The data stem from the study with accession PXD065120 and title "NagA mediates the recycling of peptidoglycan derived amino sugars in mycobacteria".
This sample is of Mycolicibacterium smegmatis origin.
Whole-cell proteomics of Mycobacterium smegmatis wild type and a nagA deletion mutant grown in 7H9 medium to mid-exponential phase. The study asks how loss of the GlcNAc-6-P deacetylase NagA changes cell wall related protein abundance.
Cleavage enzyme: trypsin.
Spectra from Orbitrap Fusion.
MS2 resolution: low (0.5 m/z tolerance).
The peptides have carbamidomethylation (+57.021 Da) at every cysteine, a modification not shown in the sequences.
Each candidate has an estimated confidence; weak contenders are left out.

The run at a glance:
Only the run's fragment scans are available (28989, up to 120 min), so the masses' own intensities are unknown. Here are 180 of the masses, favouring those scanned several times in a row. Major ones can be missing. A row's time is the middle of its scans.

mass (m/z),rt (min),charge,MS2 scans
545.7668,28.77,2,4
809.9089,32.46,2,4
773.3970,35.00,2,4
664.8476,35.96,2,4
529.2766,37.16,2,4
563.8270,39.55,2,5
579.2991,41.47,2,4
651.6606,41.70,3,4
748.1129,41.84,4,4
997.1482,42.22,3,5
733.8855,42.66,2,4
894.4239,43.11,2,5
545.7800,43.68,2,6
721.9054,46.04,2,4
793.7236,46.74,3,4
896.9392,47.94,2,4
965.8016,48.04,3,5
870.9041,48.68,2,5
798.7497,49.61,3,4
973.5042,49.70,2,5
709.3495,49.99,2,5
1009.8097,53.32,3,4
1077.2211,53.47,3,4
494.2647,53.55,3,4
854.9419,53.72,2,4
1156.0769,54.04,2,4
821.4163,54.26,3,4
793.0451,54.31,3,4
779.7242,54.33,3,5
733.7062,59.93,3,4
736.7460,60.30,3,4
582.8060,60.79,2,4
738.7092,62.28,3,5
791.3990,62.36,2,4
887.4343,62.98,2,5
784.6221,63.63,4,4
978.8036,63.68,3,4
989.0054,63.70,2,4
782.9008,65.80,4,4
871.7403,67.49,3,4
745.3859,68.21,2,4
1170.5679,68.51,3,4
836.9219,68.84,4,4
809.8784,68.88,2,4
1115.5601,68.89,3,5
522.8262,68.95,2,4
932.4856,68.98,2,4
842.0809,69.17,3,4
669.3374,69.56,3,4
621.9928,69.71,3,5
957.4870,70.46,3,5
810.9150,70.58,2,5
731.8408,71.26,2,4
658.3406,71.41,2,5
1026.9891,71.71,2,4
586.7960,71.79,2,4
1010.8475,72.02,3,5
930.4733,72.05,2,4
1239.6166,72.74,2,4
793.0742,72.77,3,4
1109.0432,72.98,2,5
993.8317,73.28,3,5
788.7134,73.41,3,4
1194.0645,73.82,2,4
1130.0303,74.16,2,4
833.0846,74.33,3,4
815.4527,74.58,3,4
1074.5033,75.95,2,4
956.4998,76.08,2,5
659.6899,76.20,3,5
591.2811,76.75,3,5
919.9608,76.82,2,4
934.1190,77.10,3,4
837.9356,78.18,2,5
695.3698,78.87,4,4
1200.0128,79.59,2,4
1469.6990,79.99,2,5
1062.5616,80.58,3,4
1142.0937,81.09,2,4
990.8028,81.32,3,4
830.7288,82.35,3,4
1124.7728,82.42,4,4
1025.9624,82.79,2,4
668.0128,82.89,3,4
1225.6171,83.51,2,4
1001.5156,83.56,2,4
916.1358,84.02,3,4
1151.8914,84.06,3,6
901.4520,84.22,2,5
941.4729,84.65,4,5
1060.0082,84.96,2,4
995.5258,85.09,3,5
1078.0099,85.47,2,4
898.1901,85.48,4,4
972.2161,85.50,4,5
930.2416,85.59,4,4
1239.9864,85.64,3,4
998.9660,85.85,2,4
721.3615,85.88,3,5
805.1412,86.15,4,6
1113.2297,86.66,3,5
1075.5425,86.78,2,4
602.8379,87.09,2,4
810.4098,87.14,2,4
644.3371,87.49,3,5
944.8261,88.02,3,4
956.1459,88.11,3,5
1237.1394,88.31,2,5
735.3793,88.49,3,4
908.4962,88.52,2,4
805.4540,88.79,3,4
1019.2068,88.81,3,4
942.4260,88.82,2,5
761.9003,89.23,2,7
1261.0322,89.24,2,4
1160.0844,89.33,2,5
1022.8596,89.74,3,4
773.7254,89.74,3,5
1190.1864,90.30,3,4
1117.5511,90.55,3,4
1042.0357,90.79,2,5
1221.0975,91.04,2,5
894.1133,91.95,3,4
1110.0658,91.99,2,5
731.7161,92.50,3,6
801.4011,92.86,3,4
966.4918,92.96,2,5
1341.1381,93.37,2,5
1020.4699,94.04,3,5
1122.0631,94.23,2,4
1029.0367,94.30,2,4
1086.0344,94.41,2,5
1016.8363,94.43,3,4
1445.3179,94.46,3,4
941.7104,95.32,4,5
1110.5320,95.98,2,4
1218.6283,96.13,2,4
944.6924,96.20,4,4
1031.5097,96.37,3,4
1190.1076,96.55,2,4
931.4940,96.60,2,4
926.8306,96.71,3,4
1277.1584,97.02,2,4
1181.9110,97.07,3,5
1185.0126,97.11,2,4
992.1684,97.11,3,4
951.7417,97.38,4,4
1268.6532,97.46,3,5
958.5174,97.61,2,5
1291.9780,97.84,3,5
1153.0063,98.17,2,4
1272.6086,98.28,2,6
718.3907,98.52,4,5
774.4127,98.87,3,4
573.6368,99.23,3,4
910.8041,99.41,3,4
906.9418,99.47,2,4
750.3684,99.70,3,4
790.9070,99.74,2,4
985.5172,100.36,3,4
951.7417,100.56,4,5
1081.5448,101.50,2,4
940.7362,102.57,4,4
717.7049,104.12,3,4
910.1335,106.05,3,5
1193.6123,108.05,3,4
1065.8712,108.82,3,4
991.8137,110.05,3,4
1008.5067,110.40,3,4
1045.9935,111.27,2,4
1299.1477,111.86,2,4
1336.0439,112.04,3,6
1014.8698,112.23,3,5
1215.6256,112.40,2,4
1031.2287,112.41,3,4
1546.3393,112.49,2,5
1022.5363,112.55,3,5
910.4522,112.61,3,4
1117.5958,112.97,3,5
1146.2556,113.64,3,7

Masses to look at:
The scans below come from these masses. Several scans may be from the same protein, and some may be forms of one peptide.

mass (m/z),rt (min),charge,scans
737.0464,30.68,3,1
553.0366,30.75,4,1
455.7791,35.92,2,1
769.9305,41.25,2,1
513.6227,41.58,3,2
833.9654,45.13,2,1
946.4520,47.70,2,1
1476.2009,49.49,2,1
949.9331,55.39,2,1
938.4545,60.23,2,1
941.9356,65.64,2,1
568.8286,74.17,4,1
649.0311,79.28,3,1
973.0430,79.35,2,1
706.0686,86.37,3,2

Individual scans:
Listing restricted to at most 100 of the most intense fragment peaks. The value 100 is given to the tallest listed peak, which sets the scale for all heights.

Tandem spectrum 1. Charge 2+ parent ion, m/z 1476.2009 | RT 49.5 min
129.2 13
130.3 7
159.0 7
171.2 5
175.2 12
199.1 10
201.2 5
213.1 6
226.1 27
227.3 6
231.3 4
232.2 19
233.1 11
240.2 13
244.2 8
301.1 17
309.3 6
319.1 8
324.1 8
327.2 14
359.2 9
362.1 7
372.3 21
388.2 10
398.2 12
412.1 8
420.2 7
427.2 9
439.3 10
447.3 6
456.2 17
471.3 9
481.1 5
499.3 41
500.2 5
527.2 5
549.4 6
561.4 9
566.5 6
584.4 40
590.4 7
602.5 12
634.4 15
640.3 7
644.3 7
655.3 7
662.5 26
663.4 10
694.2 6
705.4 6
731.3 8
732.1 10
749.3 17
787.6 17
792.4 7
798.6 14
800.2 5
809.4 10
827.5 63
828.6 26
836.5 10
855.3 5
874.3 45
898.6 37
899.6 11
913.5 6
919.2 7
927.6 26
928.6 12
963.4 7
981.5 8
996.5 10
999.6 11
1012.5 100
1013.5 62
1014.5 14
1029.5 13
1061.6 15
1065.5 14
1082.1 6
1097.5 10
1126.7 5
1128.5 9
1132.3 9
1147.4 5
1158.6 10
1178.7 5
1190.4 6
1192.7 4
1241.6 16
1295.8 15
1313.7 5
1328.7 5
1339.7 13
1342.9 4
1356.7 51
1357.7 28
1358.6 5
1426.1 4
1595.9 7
Possible identities:
- TPYHYSSYELDPAAETEVAPQTEKPK [0.99]
Ion assignments:
  129.2 y1-H2O
  171.2 a2
  199.1 b2
  226.1 y2-H2O
  244.2 y2
  362.1 b3
  372.3 y3
  471.3 a4
  481.1 b4-H2O
  499.3 b4
  500.2 b4+i
  584.4 y5-H2O
  602.5 y5
  634.4 a5
  644.3 b5-H2O
  662.5 b5
  663.4 b5+i
  731.3 b6-H2O
  749.3 b6
  798.6 y15^2 or b14^2
  809.4 y7-H2O
  827.5 y7
  828.6 y7+i
  836.5 b7
  898.6 y8
  899.6 y8+i
  981.5 b8-H2O
  999.6 b8
  1126.7 y10
  1128.5 b9
  1241.6 b10
  1295.8 y23^2
  1328.7 a11
  1339.7 y12-NH3
  1356.7 b11 or y12

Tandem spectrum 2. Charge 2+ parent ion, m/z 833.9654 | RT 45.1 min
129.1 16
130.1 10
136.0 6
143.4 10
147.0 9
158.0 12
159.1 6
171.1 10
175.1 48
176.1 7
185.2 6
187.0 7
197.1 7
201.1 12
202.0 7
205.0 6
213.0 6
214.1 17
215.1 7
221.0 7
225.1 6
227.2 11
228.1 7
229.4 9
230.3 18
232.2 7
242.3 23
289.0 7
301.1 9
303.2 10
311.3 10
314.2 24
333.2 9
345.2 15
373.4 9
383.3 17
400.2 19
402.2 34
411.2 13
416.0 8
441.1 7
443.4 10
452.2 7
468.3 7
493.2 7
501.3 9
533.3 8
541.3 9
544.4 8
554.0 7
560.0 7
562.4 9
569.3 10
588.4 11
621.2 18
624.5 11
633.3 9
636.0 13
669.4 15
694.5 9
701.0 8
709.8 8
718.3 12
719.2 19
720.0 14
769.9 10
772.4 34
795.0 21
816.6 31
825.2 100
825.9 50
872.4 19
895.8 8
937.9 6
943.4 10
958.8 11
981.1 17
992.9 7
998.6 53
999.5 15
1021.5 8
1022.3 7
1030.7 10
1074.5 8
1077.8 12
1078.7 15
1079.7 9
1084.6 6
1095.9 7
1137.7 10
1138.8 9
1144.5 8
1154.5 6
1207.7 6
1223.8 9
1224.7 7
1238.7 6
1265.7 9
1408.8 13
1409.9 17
Possible identities:
- QISALRPELAGEAGVR [0.98]
Ion assignments:
  175.1 y1
  214.1 a2
  225.1 b2-NH3
  242.3 b2
  301.1 a3
  311.3 b3-H2O
  314.2 y3-NH3
  383.3 b4-NH3
  400.2 b4
  402.2 y4
  588.4 y6
  669.4 b6
  769.9 y15^2
  772.4 y8
  825.2 precursor-H2O^2
  825.9 precursor-NH3^2
  998.6 y10
  999.5 y10+i
  1154.5 y11
  1265.7 b12
  1408.8 y14-NH3

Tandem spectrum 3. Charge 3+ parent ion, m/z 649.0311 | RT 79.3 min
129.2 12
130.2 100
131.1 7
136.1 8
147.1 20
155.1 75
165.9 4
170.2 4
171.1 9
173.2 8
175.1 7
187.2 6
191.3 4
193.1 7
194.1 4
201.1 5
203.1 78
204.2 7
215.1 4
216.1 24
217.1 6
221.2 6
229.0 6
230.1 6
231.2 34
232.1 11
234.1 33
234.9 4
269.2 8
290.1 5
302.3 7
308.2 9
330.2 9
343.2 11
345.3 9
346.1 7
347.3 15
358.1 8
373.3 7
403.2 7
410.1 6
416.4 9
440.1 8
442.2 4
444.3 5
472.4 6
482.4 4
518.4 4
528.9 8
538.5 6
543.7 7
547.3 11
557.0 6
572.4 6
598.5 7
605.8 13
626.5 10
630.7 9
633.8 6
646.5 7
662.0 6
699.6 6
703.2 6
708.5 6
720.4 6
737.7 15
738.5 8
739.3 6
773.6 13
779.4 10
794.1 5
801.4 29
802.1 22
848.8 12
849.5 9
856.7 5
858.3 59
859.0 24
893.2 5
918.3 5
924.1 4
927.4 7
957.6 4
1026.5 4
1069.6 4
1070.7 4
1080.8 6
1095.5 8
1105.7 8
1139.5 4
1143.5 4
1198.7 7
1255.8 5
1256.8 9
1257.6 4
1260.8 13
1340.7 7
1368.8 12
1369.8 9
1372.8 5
Possible identities:
- VMLGATITQLRDEGLLSK [0.99]
Ion assignments:
  129.2 y1-H2O
  130.2 y1-NH3
  147.1 y1
  203.1 a2
  216.1 y2-H2O
  231.2 b2
  234.1 y2
  330.2 y3-NH3
  347.3 y3
  472.4 b5
  630.7 y11^2
  646.5 y6
  737.7 y13^2
  801.4 y15^2
  856.7 b16^2
  858.3 y16^2
  1372.8 y12

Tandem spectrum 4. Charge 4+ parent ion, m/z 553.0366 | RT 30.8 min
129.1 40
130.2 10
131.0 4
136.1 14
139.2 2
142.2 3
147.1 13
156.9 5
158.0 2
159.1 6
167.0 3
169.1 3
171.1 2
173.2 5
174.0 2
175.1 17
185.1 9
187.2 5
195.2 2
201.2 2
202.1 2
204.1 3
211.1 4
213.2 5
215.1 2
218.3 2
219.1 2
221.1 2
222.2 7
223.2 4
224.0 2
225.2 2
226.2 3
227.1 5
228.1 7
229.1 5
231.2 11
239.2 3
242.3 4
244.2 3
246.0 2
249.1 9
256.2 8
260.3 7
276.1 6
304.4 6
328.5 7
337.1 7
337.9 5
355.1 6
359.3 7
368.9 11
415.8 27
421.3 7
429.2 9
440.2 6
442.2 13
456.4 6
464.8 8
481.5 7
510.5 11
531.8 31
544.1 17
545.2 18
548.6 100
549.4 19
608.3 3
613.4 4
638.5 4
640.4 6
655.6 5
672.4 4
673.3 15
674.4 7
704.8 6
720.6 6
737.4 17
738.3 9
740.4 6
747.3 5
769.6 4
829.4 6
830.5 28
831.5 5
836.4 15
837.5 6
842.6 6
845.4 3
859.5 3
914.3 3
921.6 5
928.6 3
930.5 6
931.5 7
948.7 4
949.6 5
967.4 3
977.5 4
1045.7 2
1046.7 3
Possible identities:
- KHYEDPSAADPRPSAVEVIK [0.98]
Ion assignments:
  129.1 y1-H2O
  136.1 imm Y
  147.1 y1
  249.1 b2-NH3
  260.3 y2
  359.3 y3
  429.2 b3
  673.3 b5
  674.4 b5+i
  842.6 y8
  928.6 b8

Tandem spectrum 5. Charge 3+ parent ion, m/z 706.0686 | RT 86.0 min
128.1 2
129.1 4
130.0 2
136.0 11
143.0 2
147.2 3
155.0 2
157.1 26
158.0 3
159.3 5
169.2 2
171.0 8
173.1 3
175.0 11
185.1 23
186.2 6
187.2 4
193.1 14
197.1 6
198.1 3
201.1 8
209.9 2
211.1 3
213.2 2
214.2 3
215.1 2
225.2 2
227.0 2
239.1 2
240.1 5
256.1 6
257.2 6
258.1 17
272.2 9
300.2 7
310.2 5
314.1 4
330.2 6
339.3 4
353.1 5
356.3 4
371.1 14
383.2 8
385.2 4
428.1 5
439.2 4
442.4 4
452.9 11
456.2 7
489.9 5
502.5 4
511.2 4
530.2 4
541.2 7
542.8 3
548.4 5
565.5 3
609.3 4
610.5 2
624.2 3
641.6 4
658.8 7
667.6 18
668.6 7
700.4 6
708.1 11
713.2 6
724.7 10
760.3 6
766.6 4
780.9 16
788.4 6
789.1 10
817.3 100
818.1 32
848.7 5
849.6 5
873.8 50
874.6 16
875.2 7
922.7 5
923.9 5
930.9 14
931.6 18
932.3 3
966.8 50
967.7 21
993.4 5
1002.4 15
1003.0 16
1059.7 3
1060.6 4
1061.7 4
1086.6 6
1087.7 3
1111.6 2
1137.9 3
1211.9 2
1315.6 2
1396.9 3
Possible identities:
- IAADIGYPVLVRPSYVLGGR [0.99]
Ion assignments:
  136.0 imm Y
  157.1 a2 or y1-H2O
  175.0 y1
  185.1 b2
  256.1 b3
  272.2 y3-NH3
  371.1 b4
  541.2 b6
  788.4 y14^2
  817.3 y15^2
  873.8 y16^2
  930.9 y17^2
  966.8 y18^2
  1002.4 y19^2
  1315.6 y12

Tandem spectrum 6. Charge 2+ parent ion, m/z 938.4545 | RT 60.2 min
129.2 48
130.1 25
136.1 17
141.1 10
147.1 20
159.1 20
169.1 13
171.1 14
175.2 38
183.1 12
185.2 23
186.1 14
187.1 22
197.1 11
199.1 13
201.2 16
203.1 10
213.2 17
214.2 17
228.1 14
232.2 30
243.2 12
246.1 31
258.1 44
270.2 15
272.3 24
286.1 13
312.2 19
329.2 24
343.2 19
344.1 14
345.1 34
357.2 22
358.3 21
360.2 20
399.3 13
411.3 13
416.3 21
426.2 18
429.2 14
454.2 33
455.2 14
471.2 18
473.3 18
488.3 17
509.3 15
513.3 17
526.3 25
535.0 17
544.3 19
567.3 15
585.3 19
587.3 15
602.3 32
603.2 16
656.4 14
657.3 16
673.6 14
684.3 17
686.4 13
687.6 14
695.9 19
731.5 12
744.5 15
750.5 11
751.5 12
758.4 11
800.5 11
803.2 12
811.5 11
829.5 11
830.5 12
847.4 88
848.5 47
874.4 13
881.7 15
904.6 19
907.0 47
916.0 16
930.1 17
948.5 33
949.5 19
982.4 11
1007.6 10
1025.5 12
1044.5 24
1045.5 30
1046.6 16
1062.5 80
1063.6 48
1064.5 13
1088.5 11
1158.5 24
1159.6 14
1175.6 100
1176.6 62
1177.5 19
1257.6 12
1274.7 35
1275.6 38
Possible identities:
- AGEVNMVINTPYGNSGPR [0.99]
Ion assignments:
  129.2 b2
  136.1 imm Y
  175.2 y1
  258.1 b3
  272.3 y2
  312.2 y3-NH3
  329.2 y3 or a4
  357.2 b4
  416.3 y4
  454.2 b5-NH3
  471.2 b5
  513.3 y5-NH3
  585.3 b6-NH3
  587.3 y6
  602.3 b6
  603.2 b6+i
  684.3 b7-NH3
  750.5 y7
  830.5 y8-NH3
  847.4 y8
  848.5 y8+i
  874.4 y16^2
  948.5 y9
  949.5 y9+i
  1044.5 y10-H2O
  1045.5 y10-NH3
  1046.6 y10-NH3+i
  1062.5 y10
  1063.6 y10+i
  1175.6 y11
  1176.6 y11+i
  1257.6 y12-NH3
  1274.7 y12

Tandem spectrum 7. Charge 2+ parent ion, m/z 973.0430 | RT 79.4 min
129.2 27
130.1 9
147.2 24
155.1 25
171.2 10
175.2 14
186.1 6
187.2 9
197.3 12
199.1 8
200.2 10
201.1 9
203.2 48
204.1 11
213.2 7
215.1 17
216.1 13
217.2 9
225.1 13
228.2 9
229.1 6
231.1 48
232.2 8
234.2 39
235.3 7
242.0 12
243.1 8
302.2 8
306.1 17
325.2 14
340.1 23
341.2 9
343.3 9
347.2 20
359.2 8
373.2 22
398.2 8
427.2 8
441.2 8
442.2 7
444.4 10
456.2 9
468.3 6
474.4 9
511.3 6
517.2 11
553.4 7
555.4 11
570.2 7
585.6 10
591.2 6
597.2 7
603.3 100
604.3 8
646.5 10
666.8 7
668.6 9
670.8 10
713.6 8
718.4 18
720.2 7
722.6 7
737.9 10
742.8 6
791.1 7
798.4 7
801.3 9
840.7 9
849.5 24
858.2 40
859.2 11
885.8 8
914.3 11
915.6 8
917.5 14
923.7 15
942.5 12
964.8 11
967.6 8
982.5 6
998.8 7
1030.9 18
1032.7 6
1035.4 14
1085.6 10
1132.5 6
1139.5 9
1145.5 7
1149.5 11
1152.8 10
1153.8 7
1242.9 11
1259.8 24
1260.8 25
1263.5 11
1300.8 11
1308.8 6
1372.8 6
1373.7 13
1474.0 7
The same neutral mass as scan 3, in a different charge state and at about the same time. Recurring here: scan 3's b2, y1, y2, y3, y6, y12 and y16^2.
Possible identities:
- VMLGATITQLRDEGLLSK [0.99]
Ion assignments:
  129.2 y1-H2O
  147.2 y1
  203.2 a2
  213.2 b2-H2O
  231.1 b2
  234.2 y2
  347.2 y3
  373.2 a4
  444.4 a5
  555.4 b6-H2O
  646.5 y6
  858.2 y16^2
  915.6 b9
  917.5 y8
  923.7 y17^2
  1259.8 y11
  1372.8 y12

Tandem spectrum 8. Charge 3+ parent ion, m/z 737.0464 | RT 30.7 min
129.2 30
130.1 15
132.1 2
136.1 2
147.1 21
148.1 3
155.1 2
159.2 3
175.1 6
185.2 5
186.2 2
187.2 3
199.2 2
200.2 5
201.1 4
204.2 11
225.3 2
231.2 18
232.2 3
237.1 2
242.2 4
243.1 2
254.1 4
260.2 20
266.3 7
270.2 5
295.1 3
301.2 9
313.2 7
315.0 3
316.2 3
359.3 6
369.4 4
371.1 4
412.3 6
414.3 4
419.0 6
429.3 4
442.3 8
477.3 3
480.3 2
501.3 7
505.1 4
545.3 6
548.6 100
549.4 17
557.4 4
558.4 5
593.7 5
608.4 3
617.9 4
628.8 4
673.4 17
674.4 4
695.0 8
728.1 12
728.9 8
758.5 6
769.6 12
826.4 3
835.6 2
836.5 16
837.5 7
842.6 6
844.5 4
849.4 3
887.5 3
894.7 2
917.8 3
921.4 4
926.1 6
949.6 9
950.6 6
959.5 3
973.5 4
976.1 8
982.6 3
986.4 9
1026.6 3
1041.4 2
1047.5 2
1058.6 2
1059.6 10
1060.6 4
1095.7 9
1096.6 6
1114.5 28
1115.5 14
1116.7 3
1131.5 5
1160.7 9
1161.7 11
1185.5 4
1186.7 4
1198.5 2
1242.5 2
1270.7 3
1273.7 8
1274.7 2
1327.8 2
Same neutral mass as scan 4, in a different charge state and at about the same time. Shared peaks include that scan's b3, b5, y1, y2, y3 and y8.
Possible identities:
- KHYEDPSAADPRPSAVEVIK [0.99]
Ion assignments:
  129.2 y1-H2O
  136.1 imm Y
  147.1 y1
  242.2 y2-H2O
  260.2 y2
  266.3 b2
  359.3 y3
  412.3 b3-NH3
  429.3 b3
  548.6 y10^2
  673.4 b5
  674.4 b5+i
  826.4 y16^2
  842.6 y8
  926.1 b17^2
  1095.7 y10
  1114.5 b10
  1115.5 b10+i

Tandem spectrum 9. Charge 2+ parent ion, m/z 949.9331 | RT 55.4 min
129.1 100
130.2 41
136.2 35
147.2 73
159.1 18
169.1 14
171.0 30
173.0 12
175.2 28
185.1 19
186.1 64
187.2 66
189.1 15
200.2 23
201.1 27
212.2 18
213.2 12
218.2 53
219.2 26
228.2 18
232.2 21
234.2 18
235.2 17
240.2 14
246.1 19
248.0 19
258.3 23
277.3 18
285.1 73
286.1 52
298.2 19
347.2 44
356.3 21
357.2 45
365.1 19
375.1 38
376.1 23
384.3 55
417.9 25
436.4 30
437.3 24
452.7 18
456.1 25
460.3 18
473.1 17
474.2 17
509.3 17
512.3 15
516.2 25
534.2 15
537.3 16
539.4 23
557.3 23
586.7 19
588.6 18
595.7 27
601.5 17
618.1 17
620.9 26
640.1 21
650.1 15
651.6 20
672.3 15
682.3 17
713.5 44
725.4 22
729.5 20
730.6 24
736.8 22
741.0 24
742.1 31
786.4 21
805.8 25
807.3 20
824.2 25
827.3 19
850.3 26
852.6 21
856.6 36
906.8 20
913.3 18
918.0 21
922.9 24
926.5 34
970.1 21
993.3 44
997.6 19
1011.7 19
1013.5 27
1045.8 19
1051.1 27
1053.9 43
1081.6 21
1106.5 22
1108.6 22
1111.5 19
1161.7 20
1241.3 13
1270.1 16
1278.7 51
Possible identities:
- STGEVM(+15.99)GIDHDFGTAFAK [0.99]
Ion assignments:
  129.1 y1-H2O
  147.2 y1
  171.0 b2-H2O
  189.1 b2
  200.2 y2-H2O
  218.2 y2 or a3
  228.2 b3-H2O
  246.1 b3
  347.2 y3-H2O or a4
  357.2 b4-H2O
  365.1 y3
  375.1 b4
  436.4 y4
  456.1 b5-H2O
  537.3 y5
  640.1 y12^2
  713.5 y13^2
  856.6 y8
  993.3 y9
  1108.6 y10
  1278.7 y12

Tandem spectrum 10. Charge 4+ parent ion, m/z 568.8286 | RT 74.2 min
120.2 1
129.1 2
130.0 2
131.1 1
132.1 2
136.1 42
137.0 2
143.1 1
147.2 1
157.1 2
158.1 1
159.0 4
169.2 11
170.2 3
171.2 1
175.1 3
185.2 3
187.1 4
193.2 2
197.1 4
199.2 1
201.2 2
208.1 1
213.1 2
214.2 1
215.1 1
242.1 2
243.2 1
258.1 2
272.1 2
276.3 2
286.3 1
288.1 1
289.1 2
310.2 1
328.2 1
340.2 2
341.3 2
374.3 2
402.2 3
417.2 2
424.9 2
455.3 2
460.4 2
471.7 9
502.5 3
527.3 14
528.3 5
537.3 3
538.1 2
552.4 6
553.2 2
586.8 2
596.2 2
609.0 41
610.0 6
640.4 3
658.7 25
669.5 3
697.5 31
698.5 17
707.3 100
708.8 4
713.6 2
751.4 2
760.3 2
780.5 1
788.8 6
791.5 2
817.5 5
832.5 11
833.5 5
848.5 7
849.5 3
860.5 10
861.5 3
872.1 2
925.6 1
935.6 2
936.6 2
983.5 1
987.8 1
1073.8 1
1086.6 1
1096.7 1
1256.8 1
Relative to scan 5, this peptide measures about 156.10 Da heavier. The peaks in common include that scan's y1 and y14^2. Shifted by that mass: that scan's b4 to 527.3 (b5 here), b6 to 697.5 (b7 here).
Possible identities:
- RIAADIGYPVLVRPSYVLGGR [0.99]
Ion assignments:
  136.1 imm Y
  157.1 y1-H2O
  175.1 y1
  272.1 y3-NH3
  289.1 y3
  402.2 y4
  471.7 y13^3
  527.3 b5
  528.3 b5+i
  552.4 y10^2
  609.0 y11^2
  640.4 b6
  658.7 y12^2
  697.5 b7
  698.5 b7+i
  707.3 y13^2
  788.8 y14^2
  832.5 a8
  848.5 y8
  849.5 y8+i
  860.5 b8
  861.5 b8+i

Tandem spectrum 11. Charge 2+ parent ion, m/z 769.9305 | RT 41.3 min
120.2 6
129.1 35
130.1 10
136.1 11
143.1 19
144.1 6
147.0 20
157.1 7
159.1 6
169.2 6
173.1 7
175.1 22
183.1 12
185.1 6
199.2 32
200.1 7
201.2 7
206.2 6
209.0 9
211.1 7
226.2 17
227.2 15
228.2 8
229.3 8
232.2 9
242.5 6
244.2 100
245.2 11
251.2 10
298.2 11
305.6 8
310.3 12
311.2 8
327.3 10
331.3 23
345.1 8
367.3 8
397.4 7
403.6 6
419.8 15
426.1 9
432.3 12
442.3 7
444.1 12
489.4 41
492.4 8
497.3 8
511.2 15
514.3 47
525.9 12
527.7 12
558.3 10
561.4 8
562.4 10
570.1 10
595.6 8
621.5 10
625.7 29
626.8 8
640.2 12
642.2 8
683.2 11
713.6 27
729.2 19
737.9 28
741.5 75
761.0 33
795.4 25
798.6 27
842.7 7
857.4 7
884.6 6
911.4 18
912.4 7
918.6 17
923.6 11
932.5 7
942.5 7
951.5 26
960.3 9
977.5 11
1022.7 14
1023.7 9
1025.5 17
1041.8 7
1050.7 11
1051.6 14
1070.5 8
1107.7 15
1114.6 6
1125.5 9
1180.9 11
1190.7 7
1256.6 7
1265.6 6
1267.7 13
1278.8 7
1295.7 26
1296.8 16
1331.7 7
Possible identities:
- RLEDAGVPIVGTSPK [0.99]
Ion assignments:
  129.1 a1
  147.0 y1
  226.2 y2-H2O
  244.2 y2
  331.3 y3
  432.3 y4
  489.4 y5
  497.3 b4-NH3
  514.3 b4
  642.2 b6
  741.5 b7
  761.0 precursor-H2O^2
  798.6 y8
  951.5 b9
  1025.5 y11
  1050.7 b10
  1107.7 b11
  1190.7 b12-H2O
  1278.8 b13-NH3
  1295.7 b13
  1296.8 b13+i

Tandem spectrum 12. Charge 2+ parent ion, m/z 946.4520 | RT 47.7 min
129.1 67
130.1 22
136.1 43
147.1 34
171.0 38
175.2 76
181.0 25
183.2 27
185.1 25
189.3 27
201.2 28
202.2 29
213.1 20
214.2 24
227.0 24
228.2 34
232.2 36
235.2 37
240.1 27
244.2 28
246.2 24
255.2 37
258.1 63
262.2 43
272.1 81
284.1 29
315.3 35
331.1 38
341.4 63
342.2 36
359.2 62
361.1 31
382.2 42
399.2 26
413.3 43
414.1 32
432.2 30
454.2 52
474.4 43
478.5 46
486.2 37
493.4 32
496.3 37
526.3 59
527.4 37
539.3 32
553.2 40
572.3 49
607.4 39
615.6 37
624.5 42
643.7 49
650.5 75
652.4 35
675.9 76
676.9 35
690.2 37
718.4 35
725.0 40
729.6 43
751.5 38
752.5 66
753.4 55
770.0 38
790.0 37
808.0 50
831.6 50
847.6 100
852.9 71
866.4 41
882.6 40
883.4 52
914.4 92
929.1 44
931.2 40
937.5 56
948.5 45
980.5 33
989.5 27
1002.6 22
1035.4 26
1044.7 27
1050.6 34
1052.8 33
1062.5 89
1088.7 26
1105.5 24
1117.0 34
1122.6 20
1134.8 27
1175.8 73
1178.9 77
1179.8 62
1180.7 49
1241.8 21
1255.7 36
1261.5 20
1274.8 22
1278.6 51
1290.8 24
Against scan 6, the neutral mass is about 15.99 Da heavier. The peaks in common include scan 6's b2, b3, y1, y2, y9, y10 and y12. Moved by the same mass, divided by the ion's charge: scan 6's y16^2 to 882.6.
Possible identities:
- AGEVNM(+15.99)VINTPYGNSGPR [0.99]
Ion assignments:
  129.1 b2
  136.1 imm Y
  175.2 y1
  240.1 b3-H2O
  258.1 b3
  272.1 y2
  399.2 y4-NH3
  882.6 y16^2
  937.5 precursor-H2O^2
  948.5 y9
  1062.5 y10
  1274.8 y12

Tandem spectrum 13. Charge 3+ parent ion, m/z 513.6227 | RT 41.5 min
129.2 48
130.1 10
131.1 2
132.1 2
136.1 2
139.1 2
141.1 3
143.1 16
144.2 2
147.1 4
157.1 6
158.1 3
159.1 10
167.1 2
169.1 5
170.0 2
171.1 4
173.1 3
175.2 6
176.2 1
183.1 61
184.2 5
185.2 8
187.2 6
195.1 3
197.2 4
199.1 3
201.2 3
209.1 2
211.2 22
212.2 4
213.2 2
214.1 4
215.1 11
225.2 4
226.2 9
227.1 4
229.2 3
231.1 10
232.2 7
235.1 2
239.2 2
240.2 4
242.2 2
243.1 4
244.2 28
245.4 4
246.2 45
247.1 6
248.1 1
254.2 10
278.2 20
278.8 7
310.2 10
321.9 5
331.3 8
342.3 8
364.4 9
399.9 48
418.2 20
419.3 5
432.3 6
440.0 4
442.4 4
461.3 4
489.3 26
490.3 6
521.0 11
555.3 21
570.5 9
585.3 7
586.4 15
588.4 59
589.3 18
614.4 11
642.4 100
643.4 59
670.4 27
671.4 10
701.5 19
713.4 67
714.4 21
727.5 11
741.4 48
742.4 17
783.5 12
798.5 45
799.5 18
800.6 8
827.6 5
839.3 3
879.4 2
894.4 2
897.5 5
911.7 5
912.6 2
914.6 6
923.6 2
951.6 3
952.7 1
The same neutral mass as scan 11, in a different charge state and at about the same time. Shared peaks include scan 11's b7, b9, y1, y2, y3, y4, y5 and y8.
Possible identities:
- RLEDAGVPIVGTSPK [0.99]
Ion assignments:
  129.2 a1 or y1-H2O
  147.1 y1
  226.2 y2-H2O
  242.2 a2
  244.2 y2
  331.3 y3
  342.3 y7-H2O^2
  399.9 y8^2
  432.3 y4
  489.3 y5
  490.3 y5+i
  585.3 b5
  588.4 y6
  589.3 y6+i
  614.4 a6
  642.4 b6
  701.5 y7
  741.4 b7
  742.4 b7+i
  798.5 y8
  799.5 y8+i
  897.5 y9
  951.6 b9
  952.7 b9+i

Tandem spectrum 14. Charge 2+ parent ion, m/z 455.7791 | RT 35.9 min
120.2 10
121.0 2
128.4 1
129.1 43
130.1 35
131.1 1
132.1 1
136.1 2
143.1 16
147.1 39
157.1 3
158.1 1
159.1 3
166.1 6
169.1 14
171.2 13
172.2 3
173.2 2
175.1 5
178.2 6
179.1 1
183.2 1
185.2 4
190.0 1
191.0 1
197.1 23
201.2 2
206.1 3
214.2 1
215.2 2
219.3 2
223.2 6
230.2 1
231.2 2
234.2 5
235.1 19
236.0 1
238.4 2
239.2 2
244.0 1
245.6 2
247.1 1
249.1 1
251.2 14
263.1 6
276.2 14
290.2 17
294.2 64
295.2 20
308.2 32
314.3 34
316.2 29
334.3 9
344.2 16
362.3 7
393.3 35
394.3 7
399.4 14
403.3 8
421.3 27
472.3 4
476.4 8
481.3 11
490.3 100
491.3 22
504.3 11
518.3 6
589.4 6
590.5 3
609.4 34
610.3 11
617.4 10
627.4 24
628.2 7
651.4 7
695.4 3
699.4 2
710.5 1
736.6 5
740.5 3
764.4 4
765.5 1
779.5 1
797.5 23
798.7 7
Possible identities:
- LGIHPVFK [0.99]
Ion assignments:
  120.2 imm F
  129.1 y1-H2O
  143.1 a2
  147.1 y1
  171.2 b2
  276.2 y2-H2O
  294.2 y2
  314.3 y5^2
  393.3 y3
  394.3 y3+i
  399.4 y7^2
  403.3 b4-H2O
  421.3 b4
  472.3 y4-H2O
  490.3 y4
  491.3 y4+i
  518.3 b5
  589.4 a6
  617.4 b6
  627.4 y5
  628.2 y5+i
  736.6 a7
  740.5 y6
  764.4 b7
  765.5 b7+i
  797.5 y7
  798.7 y7+i

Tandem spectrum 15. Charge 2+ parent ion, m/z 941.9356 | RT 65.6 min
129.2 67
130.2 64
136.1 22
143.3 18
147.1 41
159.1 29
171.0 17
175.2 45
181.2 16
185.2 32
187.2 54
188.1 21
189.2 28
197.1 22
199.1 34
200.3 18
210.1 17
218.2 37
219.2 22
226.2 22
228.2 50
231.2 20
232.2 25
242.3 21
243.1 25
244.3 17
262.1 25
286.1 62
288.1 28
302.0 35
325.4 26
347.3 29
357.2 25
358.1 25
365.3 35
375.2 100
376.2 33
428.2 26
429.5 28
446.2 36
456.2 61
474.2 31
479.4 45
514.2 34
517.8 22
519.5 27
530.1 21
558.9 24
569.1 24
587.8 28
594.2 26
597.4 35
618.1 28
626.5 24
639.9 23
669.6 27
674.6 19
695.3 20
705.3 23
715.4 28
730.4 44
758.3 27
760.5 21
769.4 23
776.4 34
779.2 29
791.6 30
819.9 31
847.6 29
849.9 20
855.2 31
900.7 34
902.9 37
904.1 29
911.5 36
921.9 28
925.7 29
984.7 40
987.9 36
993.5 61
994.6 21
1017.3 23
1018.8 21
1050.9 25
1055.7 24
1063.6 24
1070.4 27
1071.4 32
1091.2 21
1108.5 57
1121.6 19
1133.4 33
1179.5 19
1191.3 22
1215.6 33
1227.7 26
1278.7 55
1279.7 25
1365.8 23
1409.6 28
Relative to scan 9, the neutral mass is about 15.99 Da lighter. Shared peaks include that scan's b2, b4, y1, y3, y9, y10, y12 and y12^2.
Possible identities:
- STGEVMGIDHDFGTAFAK [0.99]
Ion assignments:
  129.2 y1-H2O
  147.1 y1
  189.2 b2
  218.2 y2
  228.2 b3-H2O
  347.3 y3-H2O or a4
  357.2 b4-H2O
  365.3 y3
  375.2 b4
  376.2 b4+i
  456.2 b5-H2O
  474.2 b5
  639.9 y12^2
  819.9 y15^2
  993.5 y9
  994.6 y9+i
  1108.5 y10
  1278.7 y12
  1279.7 y12+i
  1409.6 y13

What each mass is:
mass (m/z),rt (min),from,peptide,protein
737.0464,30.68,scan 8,KHYEDPSAADPRPSAVEVIK,carB
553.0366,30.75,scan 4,KHYEDPSAADPRPSAVEVIK,carB
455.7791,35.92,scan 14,LGIHPVFK,carB
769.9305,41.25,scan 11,RLEDAGVPIVGTSPK,carB
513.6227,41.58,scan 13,RLEDAGVPIVGTSPK,carB
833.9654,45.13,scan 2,QISALRPELAGEAGVR,carB
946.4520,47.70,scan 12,AGEVNM(+15.99)VINTPYGNSGPR,carB
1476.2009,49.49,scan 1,TPYHYSSYELDPAAETEVAPQTEKPK,carB
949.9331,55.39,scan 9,STGEVM(+15.99)GIDHDFGTAFAK,carB
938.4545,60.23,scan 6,AGEVNMVINTPYGNSGPR,carB
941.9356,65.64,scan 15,STGEVMGIDHDFGTAFAK,carB
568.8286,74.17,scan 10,RIAADIGYPVLVRPSYVLGGR,carB
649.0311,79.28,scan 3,VMLGATITQLRDEGLLSK,carB
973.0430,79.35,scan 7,VMLGATITQLRDEGLLSK,carB
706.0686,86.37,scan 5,IAADIGYPVLVRPSYVLGGR,carB

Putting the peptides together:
- Scans 1, 2, 3, 4, 5, 6, 7, 8, 9, 10, 11, 12, 13, 14 and 15: 10 peptides of Carbamoyl phosphate synthase large chain (carB, A0QWS5). These scans cover residues 501-516, 522-529, 542-567, 667-681, 717-737, 882-899, 942-959 and 1022-1059 of its 1115 residues.